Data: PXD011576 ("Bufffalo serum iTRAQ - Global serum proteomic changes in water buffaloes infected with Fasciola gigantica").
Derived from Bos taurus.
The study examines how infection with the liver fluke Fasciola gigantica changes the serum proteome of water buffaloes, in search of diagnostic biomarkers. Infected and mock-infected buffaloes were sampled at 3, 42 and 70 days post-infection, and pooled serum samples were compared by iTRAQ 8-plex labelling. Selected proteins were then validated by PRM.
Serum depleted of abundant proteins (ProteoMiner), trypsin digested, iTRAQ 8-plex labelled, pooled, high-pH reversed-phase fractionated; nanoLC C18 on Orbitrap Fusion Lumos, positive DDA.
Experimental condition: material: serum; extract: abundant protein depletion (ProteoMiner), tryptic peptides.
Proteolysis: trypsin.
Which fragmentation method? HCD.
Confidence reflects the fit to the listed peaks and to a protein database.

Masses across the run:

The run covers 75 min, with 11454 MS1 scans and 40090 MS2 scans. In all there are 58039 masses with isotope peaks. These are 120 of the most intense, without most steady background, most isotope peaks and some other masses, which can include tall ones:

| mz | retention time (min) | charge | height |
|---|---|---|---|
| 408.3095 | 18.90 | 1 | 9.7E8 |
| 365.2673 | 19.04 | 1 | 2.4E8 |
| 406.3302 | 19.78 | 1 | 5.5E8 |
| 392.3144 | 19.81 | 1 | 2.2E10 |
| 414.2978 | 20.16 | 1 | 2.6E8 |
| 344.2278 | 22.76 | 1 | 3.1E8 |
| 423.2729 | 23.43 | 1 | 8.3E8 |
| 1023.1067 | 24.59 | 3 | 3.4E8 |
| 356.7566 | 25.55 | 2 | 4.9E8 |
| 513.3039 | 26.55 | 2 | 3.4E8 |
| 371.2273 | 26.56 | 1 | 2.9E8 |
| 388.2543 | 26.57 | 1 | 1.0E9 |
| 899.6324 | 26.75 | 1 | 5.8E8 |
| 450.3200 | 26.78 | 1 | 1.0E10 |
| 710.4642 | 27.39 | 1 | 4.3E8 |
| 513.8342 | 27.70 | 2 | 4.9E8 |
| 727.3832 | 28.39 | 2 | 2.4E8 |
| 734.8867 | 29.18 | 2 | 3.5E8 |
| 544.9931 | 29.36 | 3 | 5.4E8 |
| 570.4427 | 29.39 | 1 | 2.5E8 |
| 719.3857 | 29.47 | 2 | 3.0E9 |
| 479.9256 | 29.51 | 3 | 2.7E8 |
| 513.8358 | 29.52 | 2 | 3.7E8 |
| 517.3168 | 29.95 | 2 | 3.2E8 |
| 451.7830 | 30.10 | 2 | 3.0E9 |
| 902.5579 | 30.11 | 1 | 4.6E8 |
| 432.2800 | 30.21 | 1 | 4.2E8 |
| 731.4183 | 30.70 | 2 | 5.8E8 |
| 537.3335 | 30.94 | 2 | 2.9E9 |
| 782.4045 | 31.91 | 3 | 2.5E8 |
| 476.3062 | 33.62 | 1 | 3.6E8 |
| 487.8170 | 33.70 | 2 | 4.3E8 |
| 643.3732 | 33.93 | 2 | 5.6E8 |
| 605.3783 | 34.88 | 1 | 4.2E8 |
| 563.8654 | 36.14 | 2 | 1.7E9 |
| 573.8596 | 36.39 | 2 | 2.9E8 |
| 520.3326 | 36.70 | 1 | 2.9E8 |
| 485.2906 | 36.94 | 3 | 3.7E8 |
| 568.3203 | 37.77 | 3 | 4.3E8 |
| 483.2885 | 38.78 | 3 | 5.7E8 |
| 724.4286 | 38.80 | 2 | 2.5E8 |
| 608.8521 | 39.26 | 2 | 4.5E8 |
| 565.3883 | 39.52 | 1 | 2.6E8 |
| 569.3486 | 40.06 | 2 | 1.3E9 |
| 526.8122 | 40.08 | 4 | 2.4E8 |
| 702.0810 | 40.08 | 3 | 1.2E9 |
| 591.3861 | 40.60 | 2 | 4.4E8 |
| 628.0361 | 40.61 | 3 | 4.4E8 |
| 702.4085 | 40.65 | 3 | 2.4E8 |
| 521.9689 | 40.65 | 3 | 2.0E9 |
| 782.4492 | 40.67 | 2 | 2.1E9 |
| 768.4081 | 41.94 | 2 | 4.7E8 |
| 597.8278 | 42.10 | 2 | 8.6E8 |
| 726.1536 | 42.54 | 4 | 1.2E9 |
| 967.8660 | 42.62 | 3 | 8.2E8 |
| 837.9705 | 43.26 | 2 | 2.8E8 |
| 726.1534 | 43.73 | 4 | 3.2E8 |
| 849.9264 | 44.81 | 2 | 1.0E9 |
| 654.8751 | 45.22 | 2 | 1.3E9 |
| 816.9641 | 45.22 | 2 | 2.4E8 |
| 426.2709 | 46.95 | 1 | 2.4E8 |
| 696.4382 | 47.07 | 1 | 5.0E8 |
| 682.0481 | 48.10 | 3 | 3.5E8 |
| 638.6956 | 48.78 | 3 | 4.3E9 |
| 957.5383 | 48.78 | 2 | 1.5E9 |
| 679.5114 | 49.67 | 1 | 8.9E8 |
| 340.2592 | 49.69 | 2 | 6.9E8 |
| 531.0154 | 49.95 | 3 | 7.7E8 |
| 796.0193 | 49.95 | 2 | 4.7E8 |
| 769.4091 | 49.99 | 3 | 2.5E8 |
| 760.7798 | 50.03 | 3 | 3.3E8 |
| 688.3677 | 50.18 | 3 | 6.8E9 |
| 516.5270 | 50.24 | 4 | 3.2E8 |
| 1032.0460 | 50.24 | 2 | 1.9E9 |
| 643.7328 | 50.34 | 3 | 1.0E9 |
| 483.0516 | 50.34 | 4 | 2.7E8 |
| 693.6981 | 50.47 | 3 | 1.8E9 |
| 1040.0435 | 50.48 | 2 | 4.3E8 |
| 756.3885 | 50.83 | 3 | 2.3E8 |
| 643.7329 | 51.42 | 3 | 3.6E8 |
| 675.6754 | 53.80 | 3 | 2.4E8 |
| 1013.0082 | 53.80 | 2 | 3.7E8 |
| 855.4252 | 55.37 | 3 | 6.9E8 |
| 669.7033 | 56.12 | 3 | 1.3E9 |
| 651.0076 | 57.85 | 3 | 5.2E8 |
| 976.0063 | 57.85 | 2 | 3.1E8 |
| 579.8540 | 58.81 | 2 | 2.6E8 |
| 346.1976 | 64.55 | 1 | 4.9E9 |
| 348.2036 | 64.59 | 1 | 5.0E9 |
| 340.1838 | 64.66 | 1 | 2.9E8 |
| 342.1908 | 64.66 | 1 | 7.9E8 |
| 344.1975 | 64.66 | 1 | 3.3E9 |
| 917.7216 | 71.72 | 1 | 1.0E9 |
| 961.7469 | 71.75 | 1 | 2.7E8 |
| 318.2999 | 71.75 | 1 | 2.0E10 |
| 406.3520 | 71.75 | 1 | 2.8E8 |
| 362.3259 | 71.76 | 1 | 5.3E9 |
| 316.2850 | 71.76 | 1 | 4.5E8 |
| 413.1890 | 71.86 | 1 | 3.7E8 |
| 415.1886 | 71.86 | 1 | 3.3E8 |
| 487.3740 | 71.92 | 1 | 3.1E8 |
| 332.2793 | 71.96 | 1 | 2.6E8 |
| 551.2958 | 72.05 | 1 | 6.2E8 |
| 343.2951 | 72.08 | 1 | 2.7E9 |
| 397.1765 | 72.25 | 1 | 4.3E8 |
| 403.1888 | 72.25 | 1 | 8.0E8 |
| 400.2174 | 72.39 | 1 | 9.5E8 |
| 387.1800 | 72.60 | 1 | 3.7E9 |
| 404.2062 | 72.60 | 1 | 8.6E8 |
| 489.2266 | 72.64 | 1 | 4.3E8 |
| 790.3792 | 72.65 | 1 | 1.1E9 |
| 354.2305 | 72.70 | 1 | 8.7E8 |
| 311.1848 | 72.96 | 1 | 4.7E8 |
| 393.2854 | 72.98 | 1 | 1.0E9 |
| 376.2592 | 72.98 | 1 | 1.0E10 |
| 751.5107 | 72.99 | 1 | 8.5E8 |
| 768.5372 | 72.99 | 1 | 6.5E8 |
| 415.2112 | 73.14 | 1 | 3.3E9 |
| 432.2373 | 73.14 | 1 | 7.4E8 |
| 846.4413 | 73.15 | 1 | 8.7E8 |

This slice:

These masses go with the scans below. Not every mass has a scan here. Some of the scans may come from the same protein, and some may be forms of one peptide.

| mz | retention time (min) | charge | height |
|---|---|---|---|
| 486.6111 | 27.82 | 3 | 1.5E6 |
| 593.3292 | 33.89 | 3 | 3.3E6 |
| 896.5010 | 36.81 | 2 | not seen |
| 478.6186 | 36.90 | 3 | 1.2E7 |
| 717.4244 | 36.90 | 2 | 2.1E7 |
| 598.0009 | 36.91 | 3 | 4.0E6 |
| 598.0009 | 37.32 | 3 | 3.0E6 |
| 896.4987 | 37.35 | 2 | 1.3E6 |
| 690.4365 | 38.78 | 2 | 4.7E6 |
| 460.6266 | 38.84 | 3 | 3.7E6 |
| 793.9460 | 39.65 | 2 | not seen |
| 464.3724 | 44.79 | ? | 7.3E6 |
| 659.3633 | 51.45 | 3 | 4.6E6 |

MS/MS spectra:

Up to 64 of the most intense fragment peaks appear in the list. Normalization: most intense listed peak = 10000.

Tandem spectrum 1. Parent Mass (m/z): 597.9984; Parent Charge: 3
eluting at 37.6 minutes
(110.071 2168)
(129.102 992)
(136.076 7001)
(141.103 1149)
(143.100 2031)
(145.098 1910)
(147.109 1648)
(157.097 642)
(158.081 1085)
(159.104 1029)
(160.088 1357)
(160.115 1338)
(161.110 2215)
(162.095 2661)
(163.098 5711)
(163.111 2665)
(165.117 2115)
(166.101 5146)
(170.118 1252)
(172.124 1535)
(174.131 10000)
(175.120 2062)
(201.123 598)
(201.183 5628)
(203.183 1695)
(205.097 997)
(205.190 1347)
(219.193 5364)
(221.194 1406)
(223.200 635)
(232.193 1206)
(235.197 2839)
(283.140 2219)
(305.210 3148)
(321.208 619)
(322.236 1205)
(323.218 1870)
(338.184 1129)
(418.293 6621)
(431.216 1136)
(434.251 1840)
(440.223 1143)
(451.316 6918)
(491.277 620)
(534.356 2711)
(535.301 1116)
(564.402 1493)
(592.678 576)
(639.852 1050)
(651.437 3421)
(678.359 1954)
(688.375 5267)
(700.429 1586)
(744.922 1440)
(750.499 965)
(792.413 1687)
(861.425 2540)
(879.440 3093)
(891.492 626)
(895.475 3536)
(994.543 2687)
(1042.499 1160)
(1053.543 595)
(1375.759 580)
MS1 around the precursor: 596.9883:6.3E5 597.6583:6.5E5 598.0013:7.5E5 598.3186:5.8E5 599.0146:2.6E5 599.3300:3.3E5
Identified fragments: 136.076 is Imm-Y, 305.210 is whole tag, 434.251 is b1, 451.316 is y1, 535.301 is b2, 564.402 is y2, 651.437 is y3, 678.359 is b3, 750.499 is y4, 792.413 is b4, 861.425 is b5-H2O, 879.440 is b5, 1042.499 is b6
First choice: [+304.2054]-ETE[+14.0157]NSYVSLK[+304.2054]
ID confidence: 90%
Alternatives: none close

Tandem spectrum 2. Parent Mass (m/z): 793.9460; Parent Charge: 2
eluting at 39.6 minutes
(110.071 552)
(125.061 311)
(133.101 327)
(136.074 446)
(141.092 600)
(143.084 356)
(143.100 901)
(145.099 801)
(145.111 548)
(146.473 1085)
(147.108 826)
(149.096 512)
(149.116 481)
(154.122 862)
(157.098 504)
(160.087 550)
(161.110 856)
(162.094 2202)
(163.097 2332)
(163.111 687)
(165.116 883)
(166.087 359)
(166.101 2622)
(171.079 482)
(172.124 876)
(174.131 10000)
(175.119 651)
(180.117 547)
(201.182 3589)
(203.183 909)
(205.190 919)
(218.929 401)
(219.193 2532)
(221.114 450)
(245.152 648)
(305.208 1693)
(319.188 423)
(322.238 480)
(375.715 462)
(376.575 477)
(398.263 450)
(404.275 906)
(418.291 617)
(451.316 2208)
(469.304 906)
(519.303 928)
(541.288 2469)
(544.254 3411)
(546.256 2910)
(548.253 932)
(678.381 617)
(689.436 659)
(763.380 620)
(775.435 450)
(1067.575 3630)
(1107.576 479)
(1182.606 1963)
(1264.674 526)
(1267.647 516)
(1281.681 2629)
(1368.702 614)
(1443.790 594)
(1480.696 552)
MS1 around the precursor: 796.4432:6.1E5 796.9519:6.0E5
Identified fragments: none made
First choice: unknown

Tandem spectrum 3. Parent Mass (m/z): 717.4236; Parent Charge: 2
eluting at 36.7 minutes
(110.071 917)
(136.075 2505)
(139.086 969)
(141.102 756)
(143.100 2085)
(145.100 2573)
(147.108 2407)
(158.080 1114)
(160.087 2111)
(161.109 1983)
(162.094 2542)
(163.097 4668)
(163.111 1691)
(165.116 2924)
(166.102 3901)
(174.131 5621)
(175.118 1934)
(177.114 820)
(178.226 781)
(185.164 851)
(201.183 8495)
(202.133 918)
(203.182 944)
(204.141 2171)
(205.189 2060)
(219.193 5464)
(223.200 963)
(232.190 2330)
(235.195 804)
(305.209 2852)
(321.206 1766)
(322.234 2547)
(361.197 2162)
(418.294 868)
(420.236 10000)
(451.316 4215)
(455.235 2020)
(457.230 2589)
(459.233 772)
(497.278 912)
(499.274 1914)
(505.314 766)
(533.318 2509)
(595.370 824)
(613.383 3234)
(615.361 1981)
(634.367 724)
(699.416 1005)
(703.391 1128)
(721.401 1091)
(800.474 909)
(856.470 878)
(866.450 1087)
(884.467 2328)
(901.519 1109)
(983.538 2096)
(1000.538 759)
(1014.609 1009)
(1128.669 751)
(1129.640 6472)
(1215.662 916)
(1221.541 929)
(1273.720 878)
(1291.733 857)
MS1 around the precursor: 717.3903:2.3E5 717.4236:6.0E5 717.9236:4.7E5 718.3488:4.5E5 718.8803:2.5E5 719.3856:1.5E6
Identified fragments: 136.075 is Imm-Y, 305.209 is whole tag, 420.236 is b1, 451.316 is y1, 533.318 is b2, 634.367 is b3, 703.391 is b4-H2O, 721.401 is b4, 800.474 is y4, 856.470 is a5, 866.450 is b5-H2O, 884.467 is b5, 901.519 is y5, 983.538 is b6, 1014.609 is y6
First choice: [+304.2054]-DLTSYVK[+304.2054]
ID confidence: 99%
Alternatives: none close

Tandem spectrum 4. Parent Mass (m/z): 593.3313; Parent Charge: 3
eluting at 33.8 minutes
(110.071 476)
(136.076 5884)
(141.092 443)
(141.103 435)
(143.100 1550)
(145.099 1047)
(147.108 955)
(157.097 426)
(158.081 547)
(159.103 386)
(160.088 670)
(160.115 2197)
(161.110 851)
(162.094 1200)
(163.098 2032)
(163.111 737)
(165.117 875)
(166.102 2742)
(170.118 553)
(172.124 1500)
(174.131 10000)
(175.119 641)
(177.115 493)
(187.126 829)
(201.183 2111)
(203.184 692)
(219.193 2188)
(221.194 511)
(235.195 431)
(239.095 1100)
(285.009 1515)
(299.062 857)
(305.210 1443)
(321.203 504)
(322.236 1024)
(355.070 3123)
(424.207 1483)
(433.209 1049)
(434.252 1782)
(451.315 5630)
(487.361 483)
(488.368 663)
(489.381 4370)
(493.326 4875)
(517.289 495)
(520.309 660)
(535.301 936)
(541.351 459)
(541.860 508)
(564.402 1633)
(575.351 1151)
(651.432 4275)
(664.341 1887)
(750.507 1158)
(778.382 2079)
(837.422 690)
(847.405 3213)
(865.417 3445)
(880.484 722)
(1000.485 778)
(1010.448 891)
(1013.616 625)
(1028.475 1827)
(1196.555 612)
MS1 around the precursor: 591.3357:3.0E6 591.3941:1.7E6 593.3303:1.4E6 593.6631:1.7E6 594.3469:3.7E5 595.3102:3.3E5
Relative to scan 1, this peptide measures about 14.00 Da lighter. Recurring here: scan 1's b1, b2, y1, y2, y3 and y4. Moved by the same mass: scan 1's b6 to 1028.475.
Identified fragments: 136.076 is Imm-Y, 305.210 is whole tag, 434.252 is b1, 451.315 is y1, 517.289 is b2-H2O, 535.301 is b2, 564.402 is y2, 651.432 is y3, 664.341 is b3, 750.507 is y4, 778.382 is b4, 837.422 is a5, 847.405 is b5-H2O, 865.417 is b5, 1000.485 is a6, 1028.475 is b6, 1196.555 is b8-H2O
First choice: [+304.2054]-ETENSYVSLK[+304.2054]
ID confidence: 99%
Alternatives: none close

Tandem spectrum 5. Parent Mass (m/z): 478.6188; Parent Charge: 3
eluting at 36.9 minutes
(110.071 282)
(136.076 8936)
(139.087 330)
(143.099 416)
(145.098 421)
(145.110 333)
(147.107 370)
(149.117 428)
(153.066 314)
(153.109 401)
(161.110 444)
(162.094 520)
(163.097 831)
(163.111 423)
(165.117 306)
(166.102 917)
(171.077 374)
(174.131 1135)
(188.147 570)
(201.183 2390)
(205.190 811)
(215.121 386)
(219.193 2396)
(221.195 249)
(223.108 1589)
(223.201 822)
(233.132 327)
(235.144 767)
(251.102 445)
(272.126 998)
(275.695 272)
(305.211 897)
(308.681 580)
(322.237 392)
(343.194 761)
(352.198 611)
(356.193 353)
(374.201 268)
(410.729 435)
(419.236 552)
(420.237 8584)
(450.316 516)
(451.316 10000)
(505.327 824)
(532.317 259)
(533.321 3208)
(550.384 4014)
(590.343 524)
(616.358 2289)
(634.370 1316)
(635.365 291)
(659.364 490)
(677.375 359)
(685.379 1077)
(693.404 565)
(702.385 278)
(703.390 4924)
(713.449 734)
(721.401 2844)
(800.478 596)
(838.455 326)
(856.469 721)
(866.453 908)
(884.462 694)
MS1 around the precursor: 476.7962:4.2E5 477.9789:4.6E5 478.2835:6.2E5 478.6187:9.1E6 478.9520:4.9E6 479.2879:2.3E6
The same neutral mass as scan 3, in a different charge state and at about the same time. Recurring here: scan 3's b1, b2, b3, b4, b5, y1 and y4.
Identified fragments: 136.076 is Imm-Y, 223.108 is int(SY-CO), 251.102 is int(SY), 275.695 is y2^2, 305.211 is whole tag, 420.237 is b1, 451.316 is y1, 505.327 is a2, 533.321 is b2, 550.384 is y2, 616.358 is b3-H2O, 634.370 is b3, 693.404 is a4, 703.390 is b4-H2O, 713.449 is y3, 721.401 is b4, 800.478 is y4, 856.469 is a5, 866.453 is b5-H2O, 884.462 is b5
First choice: [+304.2054]-DLTSYVK[+304.2054]
ID confidence: 99%
Alternatives: none close

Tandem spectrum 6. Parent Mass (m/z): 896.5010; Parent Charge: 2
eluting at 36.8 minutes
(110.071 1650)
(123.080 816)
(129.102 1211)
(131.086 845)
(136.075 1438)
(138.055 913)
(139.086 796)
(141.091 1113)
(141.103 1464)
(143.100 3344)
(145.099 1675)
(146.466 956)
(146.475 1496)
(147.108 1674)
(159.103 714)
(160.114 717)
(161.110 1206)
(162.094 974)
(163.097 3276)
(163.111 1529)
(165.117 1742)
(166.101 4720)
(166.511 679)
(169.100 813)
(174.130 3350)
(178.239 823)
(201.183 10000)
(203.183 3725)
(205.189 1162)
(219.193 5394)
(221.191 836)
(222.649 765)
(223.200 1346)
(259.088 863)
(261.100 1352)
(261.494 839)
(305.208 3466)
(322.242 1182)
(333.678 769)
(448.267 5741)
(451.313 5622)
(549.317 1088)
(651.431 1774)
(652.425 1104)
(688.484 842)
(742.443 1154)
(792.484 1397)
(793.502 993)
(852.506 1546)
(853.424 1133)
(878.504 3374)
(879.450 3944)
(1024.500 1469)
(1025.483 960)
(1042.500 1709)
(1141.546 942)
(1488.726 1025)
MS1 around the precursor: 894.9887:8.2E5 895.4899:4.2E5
The same neutral mass as scan 1, at another charge. A modification may sit on another residue here, which would move the fragments between the two sites. The peaks in common include scan 1's b5, b6, y1 and y3.
Identified fragments: 136.075 is Imm-Y, 448.267 is b1, 451.313 is y1, 549.317 is b2, 651.431 is y3, 879.450 is b5, 1024.500 is b6-H2O, 1025.483 is b6-NH3, 1042.500 is b6, 1141.546 is b7
First choice: [+304.2054]-E[+14.0157]TENSYVSLK[+304.2054]
ID confidence: 90%
Alternatives: none close

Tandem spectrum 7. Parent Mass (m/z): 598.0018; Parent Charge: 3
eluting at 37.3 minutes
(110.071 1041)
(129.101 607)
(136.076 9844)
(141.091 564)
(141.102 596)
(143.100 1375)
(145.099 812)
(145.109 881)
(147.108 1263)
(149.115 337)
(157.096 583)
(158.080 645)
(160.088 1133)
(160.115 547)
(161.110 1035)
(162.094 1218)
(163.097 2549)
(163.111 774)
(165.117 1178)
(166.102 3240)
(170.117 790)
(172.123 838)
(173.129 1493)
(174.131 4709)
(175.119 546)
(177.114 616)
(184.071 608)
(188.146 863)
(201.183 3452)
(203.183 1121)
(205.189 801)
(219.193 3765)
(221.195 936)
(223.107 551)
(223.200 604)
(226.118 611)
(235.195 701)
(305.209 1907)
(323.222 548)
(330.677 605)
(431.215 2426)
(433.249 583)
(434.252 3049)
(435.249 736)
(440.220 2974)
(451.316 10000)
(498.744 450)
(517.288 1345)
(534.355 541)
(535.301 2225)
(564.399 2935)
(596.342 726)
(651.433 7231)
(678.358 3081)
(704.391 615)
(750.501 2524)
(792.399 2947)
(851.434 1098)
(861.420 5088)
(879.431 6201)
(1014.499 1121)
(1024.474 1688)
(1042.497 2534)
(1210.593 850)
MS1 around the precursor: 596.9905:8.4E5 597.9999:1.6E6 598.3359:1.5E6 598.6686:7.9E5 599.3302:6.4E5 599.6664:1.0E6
Same neutral mass as scan 6, at another charge. A modification may sit on another residue here, which would move the fragments between the two sites. Recurring here: that scan's b5, b6, y1 and y3.
Identified fragments: 136.076 is Imm-Y, 305.209 is whole tag, 434.252 is b1, 451.316 is y1, 517.288 is b2-H2O, 535.301 is b2, 564.399 is y2, 651.433 is y3, 678.358 is b3, 750.501 is y4, 792.399 is b4, 851.434 is a5, 861.420 is b5-H2O, 879.431 is b5, 1014.499 is a6, 1042.497 is b6, 1210.593 is b8-H2O
First choice: [+304.2054]-ETE[+14.0157]NSYVSLK[+304.2054]
ID confidence: 90%
Alternatives: none close

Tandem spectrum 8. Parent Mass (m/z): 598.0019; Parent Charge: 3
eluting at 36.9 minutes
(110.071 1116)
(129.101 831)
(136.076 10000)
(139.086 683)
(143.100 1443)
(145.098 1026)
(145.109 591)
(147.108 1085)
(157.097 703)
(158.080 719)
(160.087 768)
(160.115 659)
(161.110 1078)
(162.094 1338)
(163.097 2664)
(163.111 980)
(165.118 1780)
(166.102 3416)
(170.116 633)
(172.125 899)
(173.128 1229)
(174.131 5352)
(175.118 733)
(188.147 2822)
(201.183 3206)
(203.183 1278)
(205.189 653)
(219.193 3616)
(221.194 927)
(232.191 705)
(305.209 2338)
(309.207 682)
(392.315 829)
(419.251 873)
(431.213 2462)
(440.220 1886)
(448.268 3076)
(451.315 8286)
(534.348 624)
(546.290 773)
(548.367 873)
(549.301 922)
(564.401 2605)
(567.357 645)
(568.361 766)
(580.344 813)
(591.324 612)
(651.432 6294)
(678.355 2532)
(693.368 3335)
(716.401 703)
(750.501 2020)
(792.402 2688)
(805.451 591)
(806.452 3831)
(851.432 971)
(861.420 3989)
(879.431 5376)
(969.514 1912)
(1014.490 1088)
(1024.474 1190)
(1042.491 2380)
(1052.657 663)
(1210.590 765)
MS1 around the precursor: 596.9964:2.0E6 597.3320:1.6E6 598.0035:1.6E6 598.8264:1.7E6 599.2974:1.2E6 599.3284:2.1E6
Same precursor as scan 7 and at about the same time. A modification may sit on another residue here, which would move the fragments between the two sites. The peaks in common include that scan's b3, b4, b5, b6, y1, y2, y3 and y4.
Identified fragments: 136.076 is Imm-Y, 305.209 is whole tag, 448.268 is b1, 451.315 is y1, 549.301 is y7-NH3^2, 564.401 is y2, 651.432 is y3, 678.355 is b3, 750.501 is y4, 792.402 is b4, 851.432 is a5, 861.420 is b5-H2O, 879.431 is b5, 1024.474 is b6-H2O, 1042.491 is b6, 1210.590 is b8-H2O
First choice: [+304.2054]-E[+14.0157]TENSYVSLK[+304.2054]
ID confidence: 90%
Alternatives: none close

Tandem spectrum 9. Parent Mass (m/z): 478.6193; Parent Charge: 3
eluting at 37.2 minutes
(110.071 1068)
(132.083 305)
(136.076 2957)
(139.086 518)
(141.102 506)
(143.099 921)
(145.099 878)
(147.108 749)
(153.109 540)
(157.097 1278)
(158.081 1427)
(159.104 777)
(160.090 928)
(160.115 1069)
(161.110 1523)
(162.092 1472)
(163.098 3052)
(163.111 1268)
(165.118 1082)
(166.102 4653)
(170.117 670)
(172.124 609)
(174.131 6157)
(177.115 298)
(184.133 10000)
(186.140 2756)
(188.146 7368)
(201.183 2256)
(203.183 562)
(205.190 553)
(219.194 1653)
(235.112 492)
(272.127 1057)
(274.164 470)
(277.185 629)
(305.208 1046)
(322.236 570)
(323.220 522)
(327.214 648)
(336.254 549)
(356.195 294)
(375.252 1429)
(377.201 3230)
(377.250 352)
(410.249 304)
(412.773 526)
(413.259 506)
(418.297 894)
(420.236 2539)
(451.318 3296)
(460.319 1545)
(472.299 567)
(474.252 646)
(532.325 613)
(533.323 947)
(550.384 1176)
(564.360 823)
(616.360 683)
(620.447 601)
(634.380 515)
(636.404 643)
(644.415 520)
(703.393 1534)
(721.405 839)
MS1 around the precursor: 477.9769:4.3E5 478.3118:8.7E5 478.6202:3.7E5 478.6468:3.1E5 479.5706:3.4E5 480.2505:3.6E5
Same precursor as scan 5 and at about the same time. Shared peaks include scan 5's b1, b2, b3, b4, y1 and y2.
Identified fragments: 136.076 is Imm-Y, 420.236 is b1, 451.318 is y1, 533.323 is b2, 550.384 is y2, 616.360 is b3-H2O, 634.380 is b3, 703.393 is b4-H2O, 721.405 is b4
First choice: [+304.2054]-DLTSYVK[+304.2054]
ID confidence: 98%
Alternatives: none close

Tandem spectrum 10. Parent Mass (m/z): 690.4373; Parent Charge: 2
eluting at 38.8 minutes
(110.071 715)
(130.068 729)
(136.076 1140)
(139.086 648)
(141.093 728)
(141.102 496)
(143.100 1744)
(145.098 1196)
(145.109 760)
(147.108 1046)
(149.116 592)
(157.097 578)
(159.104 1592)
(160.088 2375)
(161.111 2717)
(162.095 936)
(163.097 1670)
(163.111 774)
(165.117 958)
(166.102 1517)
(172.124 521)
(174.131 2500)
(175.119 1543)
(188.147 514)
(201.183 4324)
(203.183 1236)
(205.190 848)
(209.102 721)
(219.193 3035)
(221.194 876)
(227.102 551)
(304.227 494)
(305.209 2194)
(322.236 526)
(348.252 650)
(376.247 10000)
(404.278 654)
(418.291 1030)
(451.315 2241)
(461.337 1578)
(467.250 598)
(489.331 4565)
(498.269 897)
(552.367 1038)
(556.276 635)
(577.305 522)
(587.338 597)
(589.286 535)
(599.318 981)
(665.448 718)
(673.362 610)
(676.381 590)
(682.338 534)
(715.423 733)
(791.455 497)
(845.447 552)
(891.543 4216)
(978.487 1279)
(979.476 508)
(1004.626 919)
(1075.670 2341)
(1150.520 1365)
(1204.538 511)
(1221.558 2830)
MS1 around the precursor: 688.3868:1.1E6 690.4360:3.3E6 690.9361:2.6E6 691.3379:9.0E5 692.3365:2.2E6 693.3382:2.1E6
Identified fragments: 305.209 is whole tag, 348.252 is a1, 376.247 is b1, 451.315 is y1, 461.337 is a2, 489.331 is b2, 552.367 is y2, 665.448 is y3, 715.423 is b4, 891.543 is y5, 1004.626 is y6
First choice: [+304.2054]-ALPELTK[+304.2054]
ID confidence: 45%
Alternatives: [+304.2054]-AIPELTK[+304.2054] (45%)

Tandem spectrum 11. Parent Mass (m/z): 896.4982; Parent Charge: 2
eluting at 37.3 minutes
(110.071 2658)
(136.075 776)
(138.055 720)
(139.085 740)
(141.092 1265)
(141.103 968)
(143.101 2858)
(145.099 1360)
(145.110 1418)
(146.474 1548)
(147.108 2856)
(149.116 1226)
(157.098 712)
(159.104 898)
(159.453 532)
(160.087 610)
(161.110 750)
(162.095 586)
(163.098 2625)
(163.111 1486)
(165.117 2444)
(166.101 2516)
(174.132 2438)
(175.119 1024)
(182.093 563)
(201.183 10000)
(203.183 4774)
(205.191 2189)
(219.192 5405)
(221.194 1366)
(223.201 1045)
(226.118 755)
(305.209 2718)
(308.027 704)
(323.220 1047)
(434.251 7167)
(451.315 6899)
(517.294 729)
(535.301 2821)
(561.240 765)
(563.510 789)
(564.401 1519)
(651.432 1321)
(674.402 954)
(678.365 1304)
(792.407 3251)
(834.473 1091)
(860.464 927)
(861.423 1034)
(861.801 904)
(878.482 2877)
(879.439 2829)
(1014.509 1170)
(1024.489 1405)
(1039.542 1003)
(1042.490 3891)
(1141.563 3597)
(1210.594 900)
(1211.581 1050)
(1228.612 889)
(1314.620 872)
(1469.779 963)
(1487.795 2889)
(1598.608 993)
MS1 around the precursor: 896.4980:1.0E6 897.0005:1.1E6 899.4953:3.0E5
The same neutral mass as scan 7, in a different charge state and at about the same time. Shared peaks include scan 7's b2, b3, b4, b5, b6, y1, y2 and y3.
Identified fragments: 136.075 is Imm-Y, 434.251 is b1, 451.315 is y1, 517.294 is b2-H2O, 535.301 is b2, 564.401 is y2, 651.432 is y3, 678.365 is b3, 792.407 is b4, 861.423 is b5-H2O, 879.439 is b5, 1014.509 is a6, 1024.489 is b6-H2O, 1042.490 is b6, 1141.563 is b7, 1210.594 is b8-H2O, 1211.581 is b8-NH3, 1228.612 is b8
First choice: [+304.2054]-ETE[+14.0157]NSYVSLK[+304.2054]
ID confidence: 90%
Alternatives: none close

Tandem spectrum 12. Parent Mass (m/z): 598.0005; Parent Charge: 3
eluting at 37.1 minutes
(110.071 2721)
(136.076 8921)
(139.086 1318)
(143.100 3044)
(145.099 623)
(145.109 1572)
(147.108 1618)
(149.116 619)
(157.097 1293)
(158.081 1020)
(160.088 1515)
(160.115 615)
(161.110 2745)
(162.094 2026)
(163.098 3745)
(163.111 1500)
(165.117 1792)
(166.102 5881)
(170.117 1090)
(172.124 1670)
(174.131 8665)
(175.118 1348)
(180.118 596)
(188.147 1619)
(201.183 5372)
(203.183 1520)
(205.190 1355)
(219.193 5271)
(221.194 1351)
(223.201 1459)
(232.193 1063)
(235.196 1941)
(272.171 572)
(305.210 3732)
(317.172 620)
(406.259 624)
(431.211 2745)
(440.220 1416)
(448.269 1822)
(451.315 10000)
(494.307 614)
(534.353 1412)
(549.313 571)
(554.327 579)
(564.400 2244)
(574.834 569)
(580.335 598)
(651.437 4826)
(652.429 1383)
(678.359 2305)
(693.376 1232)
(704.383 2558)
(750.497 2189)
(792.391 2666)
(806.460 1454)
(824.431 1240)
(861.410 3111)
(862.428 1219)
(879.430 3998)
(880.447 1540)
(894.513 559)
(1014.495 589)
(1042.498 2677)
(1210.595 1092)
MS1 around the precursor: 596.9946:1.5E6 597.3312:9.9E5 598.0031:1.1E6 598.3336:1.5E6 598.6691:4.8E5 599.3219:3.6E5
Same neutral mass as scan 11, in a different charge state and at about the same time. A modification may sit on another residue here, which would move the fragments between the two sites. Shared peaks include that scan's b3, b4, b5, b6, y1, y2 and y3.
Identified fragments: 136.076 is Imm-Y, 305.210 is whole tag, 448.269 is b1, 451.315 is y1, 549.313 is b2, 564.400 is y2, 651.437 is y3, 678.359 is b3, 750.497 is y4, 792.391 is b4, 861.410 is b5-H2O, 879.430 is b5, 1014.495 is a6, 1042.498 is b6, 1210.595 is b8-H2O
First choice: [+304.2054]-E[+14.0157]TENSYVSLK[+304.2054]
ID confidence: 90%
Alternatives: none close

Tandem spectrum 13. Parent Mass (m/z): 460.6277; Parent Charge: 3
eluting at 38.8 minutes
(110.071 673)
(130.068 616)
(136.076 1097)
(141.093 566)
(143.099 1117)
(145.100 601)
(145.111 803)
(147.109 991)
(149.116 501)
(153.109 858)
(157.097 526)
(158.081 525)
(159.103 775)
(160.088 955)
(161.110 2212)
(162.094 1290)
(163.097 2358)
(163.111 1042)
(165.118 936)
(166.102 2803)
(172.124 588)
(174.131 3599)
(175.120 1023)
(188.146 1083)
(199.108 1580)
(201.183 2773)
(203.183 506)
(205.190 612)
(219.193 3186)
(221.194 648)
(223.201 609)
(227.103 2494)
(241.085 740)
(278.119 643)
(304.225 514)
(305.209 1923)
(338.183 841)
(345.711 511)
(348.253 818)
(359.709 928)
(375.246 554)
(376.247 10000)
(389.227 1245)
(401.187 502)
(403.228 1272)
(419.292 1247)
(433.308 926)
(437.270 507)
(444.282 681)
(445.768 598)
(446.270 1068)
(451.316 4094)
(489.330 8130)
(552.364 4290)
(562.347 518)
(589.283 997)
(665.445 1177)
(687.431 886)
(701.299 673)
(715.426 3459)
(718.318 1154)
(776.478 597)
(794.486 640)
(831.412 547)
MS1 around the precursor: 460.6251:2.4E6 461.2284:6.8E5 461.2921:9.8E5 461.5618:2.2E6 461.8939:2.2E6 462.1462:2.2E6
Identified fragments: 305.209 is whole tag, 348.253 is a1, 376.247 is b1, 433.308 is y1-H2O, 437.270 is y5-H2O^2, 446.270 is y5^2, 451.316 is y1, 489.330 is b2, 552.364 is y2, 665.445 is y3, 687.431 is a4, 715.426 is b4, 776.478 is y4-H2O, 794.486 is y4
First choice: [+304.2054]-ALPELTK[+304.2054]
ID confidence: 50%
Alternatives: [+304.2054]-AIPELTK[+304.2054] (50%)

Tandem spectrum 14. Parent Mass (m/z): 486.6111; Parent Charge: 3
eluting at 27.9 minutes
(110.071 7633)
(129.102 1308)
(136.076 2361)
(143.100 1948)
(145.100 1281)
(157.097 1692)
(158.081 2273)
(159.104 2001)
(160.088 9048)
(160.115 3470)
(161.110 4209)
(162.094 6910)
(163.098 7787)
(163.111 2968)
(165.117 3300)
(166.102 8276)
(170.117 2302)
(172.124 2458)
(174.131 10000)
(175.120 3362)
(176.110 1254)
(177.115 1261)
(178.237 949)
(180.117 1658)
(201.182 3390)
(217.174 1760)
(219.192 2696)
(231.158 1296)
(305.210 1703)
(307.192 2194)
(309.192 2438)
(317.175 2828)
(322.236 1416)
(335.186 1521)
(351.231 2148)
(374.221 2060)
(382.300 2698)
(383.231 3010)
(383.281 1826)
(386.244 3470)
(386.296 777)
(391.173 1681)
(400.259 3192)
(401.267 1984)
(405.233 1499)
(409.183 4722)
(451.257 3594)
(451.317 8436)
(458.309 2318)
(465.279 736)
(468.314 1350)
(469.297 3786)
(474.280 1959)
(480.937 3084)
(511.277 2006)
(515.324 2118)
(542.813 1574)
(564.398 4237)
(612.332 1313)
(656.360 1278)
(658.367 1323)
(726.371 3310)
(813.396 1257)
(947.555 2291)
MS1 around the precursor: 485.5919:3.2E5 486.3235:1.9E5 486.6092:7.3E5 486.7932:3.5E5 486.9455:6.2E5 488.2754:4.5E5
Identified fragments: 110.071 is Imm-H, 175.120 is y1, 231.158 is b1^2, 374.221 is y3, 465.279 is b6-H2O^2, 474.280 is b6^2, 480.937 is parent-NH3^3, 511.277 is y4, 515.324 is b2-NH3, 542.813 is b7^2, 726.371 is y6, 813.396 is y7, 947.555 is b6
First choice: [+304.2054]-RALSSQHQAR
ID confidence: 99%
Alternatives: none close

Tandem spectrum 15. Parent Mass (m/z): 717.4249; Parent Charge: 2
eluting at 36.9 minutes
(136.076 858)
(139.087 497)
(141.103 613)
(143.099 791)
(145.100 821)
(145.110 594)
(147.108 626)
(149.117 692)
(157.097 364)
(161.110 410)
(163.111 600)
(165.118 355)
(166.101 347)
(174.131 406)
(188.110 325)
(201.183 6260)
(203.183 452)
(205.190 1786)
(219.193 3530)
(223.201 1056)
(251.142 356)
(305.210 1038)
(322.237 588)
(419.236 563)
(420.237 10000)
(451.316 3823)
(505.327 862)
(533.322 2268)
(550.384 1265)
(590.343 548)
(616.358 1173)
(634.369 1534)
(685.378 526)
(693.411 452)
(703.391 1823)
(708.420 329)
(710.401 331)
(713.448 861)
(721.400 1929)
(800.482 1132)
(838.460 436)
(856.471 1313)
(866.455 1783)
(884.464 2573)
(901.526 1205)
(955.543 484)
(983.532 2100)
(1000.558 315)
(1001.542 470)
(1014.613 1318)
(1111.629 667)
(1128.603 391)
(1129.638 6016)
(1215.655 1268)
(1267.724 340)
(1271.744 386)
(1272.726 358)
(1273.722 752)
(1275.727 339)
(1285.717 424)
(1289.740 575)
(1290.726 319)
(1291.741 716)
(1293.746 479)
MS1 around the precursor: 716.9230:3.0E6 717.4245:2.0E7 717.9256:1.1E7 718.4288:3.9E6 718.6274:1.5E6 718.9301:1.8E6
Same neutral mass as scan 5, at another charge and at about the same time. Shared peaks include scan 5's b2, b3, b4, b5, y1, y2, y3 and y4.
Identified fragments: 136.076 is Imm-Y, 305.210 is whole tag, 420.237 is b1, 451.316 is y1, 505.327 is a2, 533.322 is b2, 550.384 is y2, 616.358 is b3-H2O, 634.369 is b3, 703.391 is b4-H2O, 708.420 is parent-H2O^2, 713.448 is y3, 721.400 is b4, 800.482 is y4, 856.471 is a5, 866.455 is b5-H2O, 884.464 is b5, 901.526 is y5, 955.543 is a6, 983.532 is b6, 1014.613 is y6
First choice: [+304.2054]-DLTSYVK[+304.2054]
ID confidence: 99%
Alternatives: none close

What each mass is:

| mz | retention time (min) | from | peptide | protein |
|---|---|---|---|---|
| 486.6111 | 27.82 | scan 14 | [+304.2054]-RALSSQHQAR | HSPA5 |
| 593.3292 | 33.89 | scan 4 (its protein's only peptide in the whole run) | [+304.2054]-ETENSYVSLK[+304.2054] | CRP (rests on one peptide) |
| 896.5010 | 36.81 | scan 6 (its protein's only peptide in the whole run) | [+304.2054]-E[+14.0157]TENSYVSLK[+304.2054] | CRP (rests on one peptide) |
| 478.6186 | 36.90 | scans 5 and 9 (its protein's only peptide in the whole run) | [+304.2054]-DLTSYVK[+304.2054] | Lysozyme C, tracheal isozyme (Q27996) (rests on one peptide) |
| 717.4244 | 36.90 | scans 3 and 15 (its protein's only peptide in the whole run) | [+304.2054]-DLTSYVK[+304.2054] | Lysozyme C, tracheal isozyme (Q27996) (rests on one peptide) |
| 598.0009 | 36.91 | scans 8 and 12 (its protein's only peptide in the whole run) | [+304.2054]-E[+14.0157]TENSYVSLK[+304.2054] | CRP (rests on one peptide) |
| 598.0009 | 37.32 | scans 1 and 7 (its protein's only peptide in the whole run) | [+304.2054]-ETE[+14.0157]NSYVSLK[+304.2054] | CRP (rests on one peptide) |
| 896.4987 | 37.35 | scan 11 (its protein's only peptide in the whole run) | [+304.2054]-ETE[+14.0157]NSYVSLK[+304.2054] | CRP (rests on one peptide) |
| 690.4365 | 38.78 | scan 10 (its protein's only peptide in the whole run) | [+304.2054]-ALPELTK[+304.2054] (I or L uncertain) | JUP (or a close relative) (rests on one peptide) |
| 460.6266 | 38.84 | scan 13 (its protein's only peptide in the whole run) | [+304.2054]-ALPELTK[+304.2054] (I or L uncertain) | JUP (or a close relative) (rests on one peptide) |
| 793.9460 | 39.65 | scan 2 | unknown | - |
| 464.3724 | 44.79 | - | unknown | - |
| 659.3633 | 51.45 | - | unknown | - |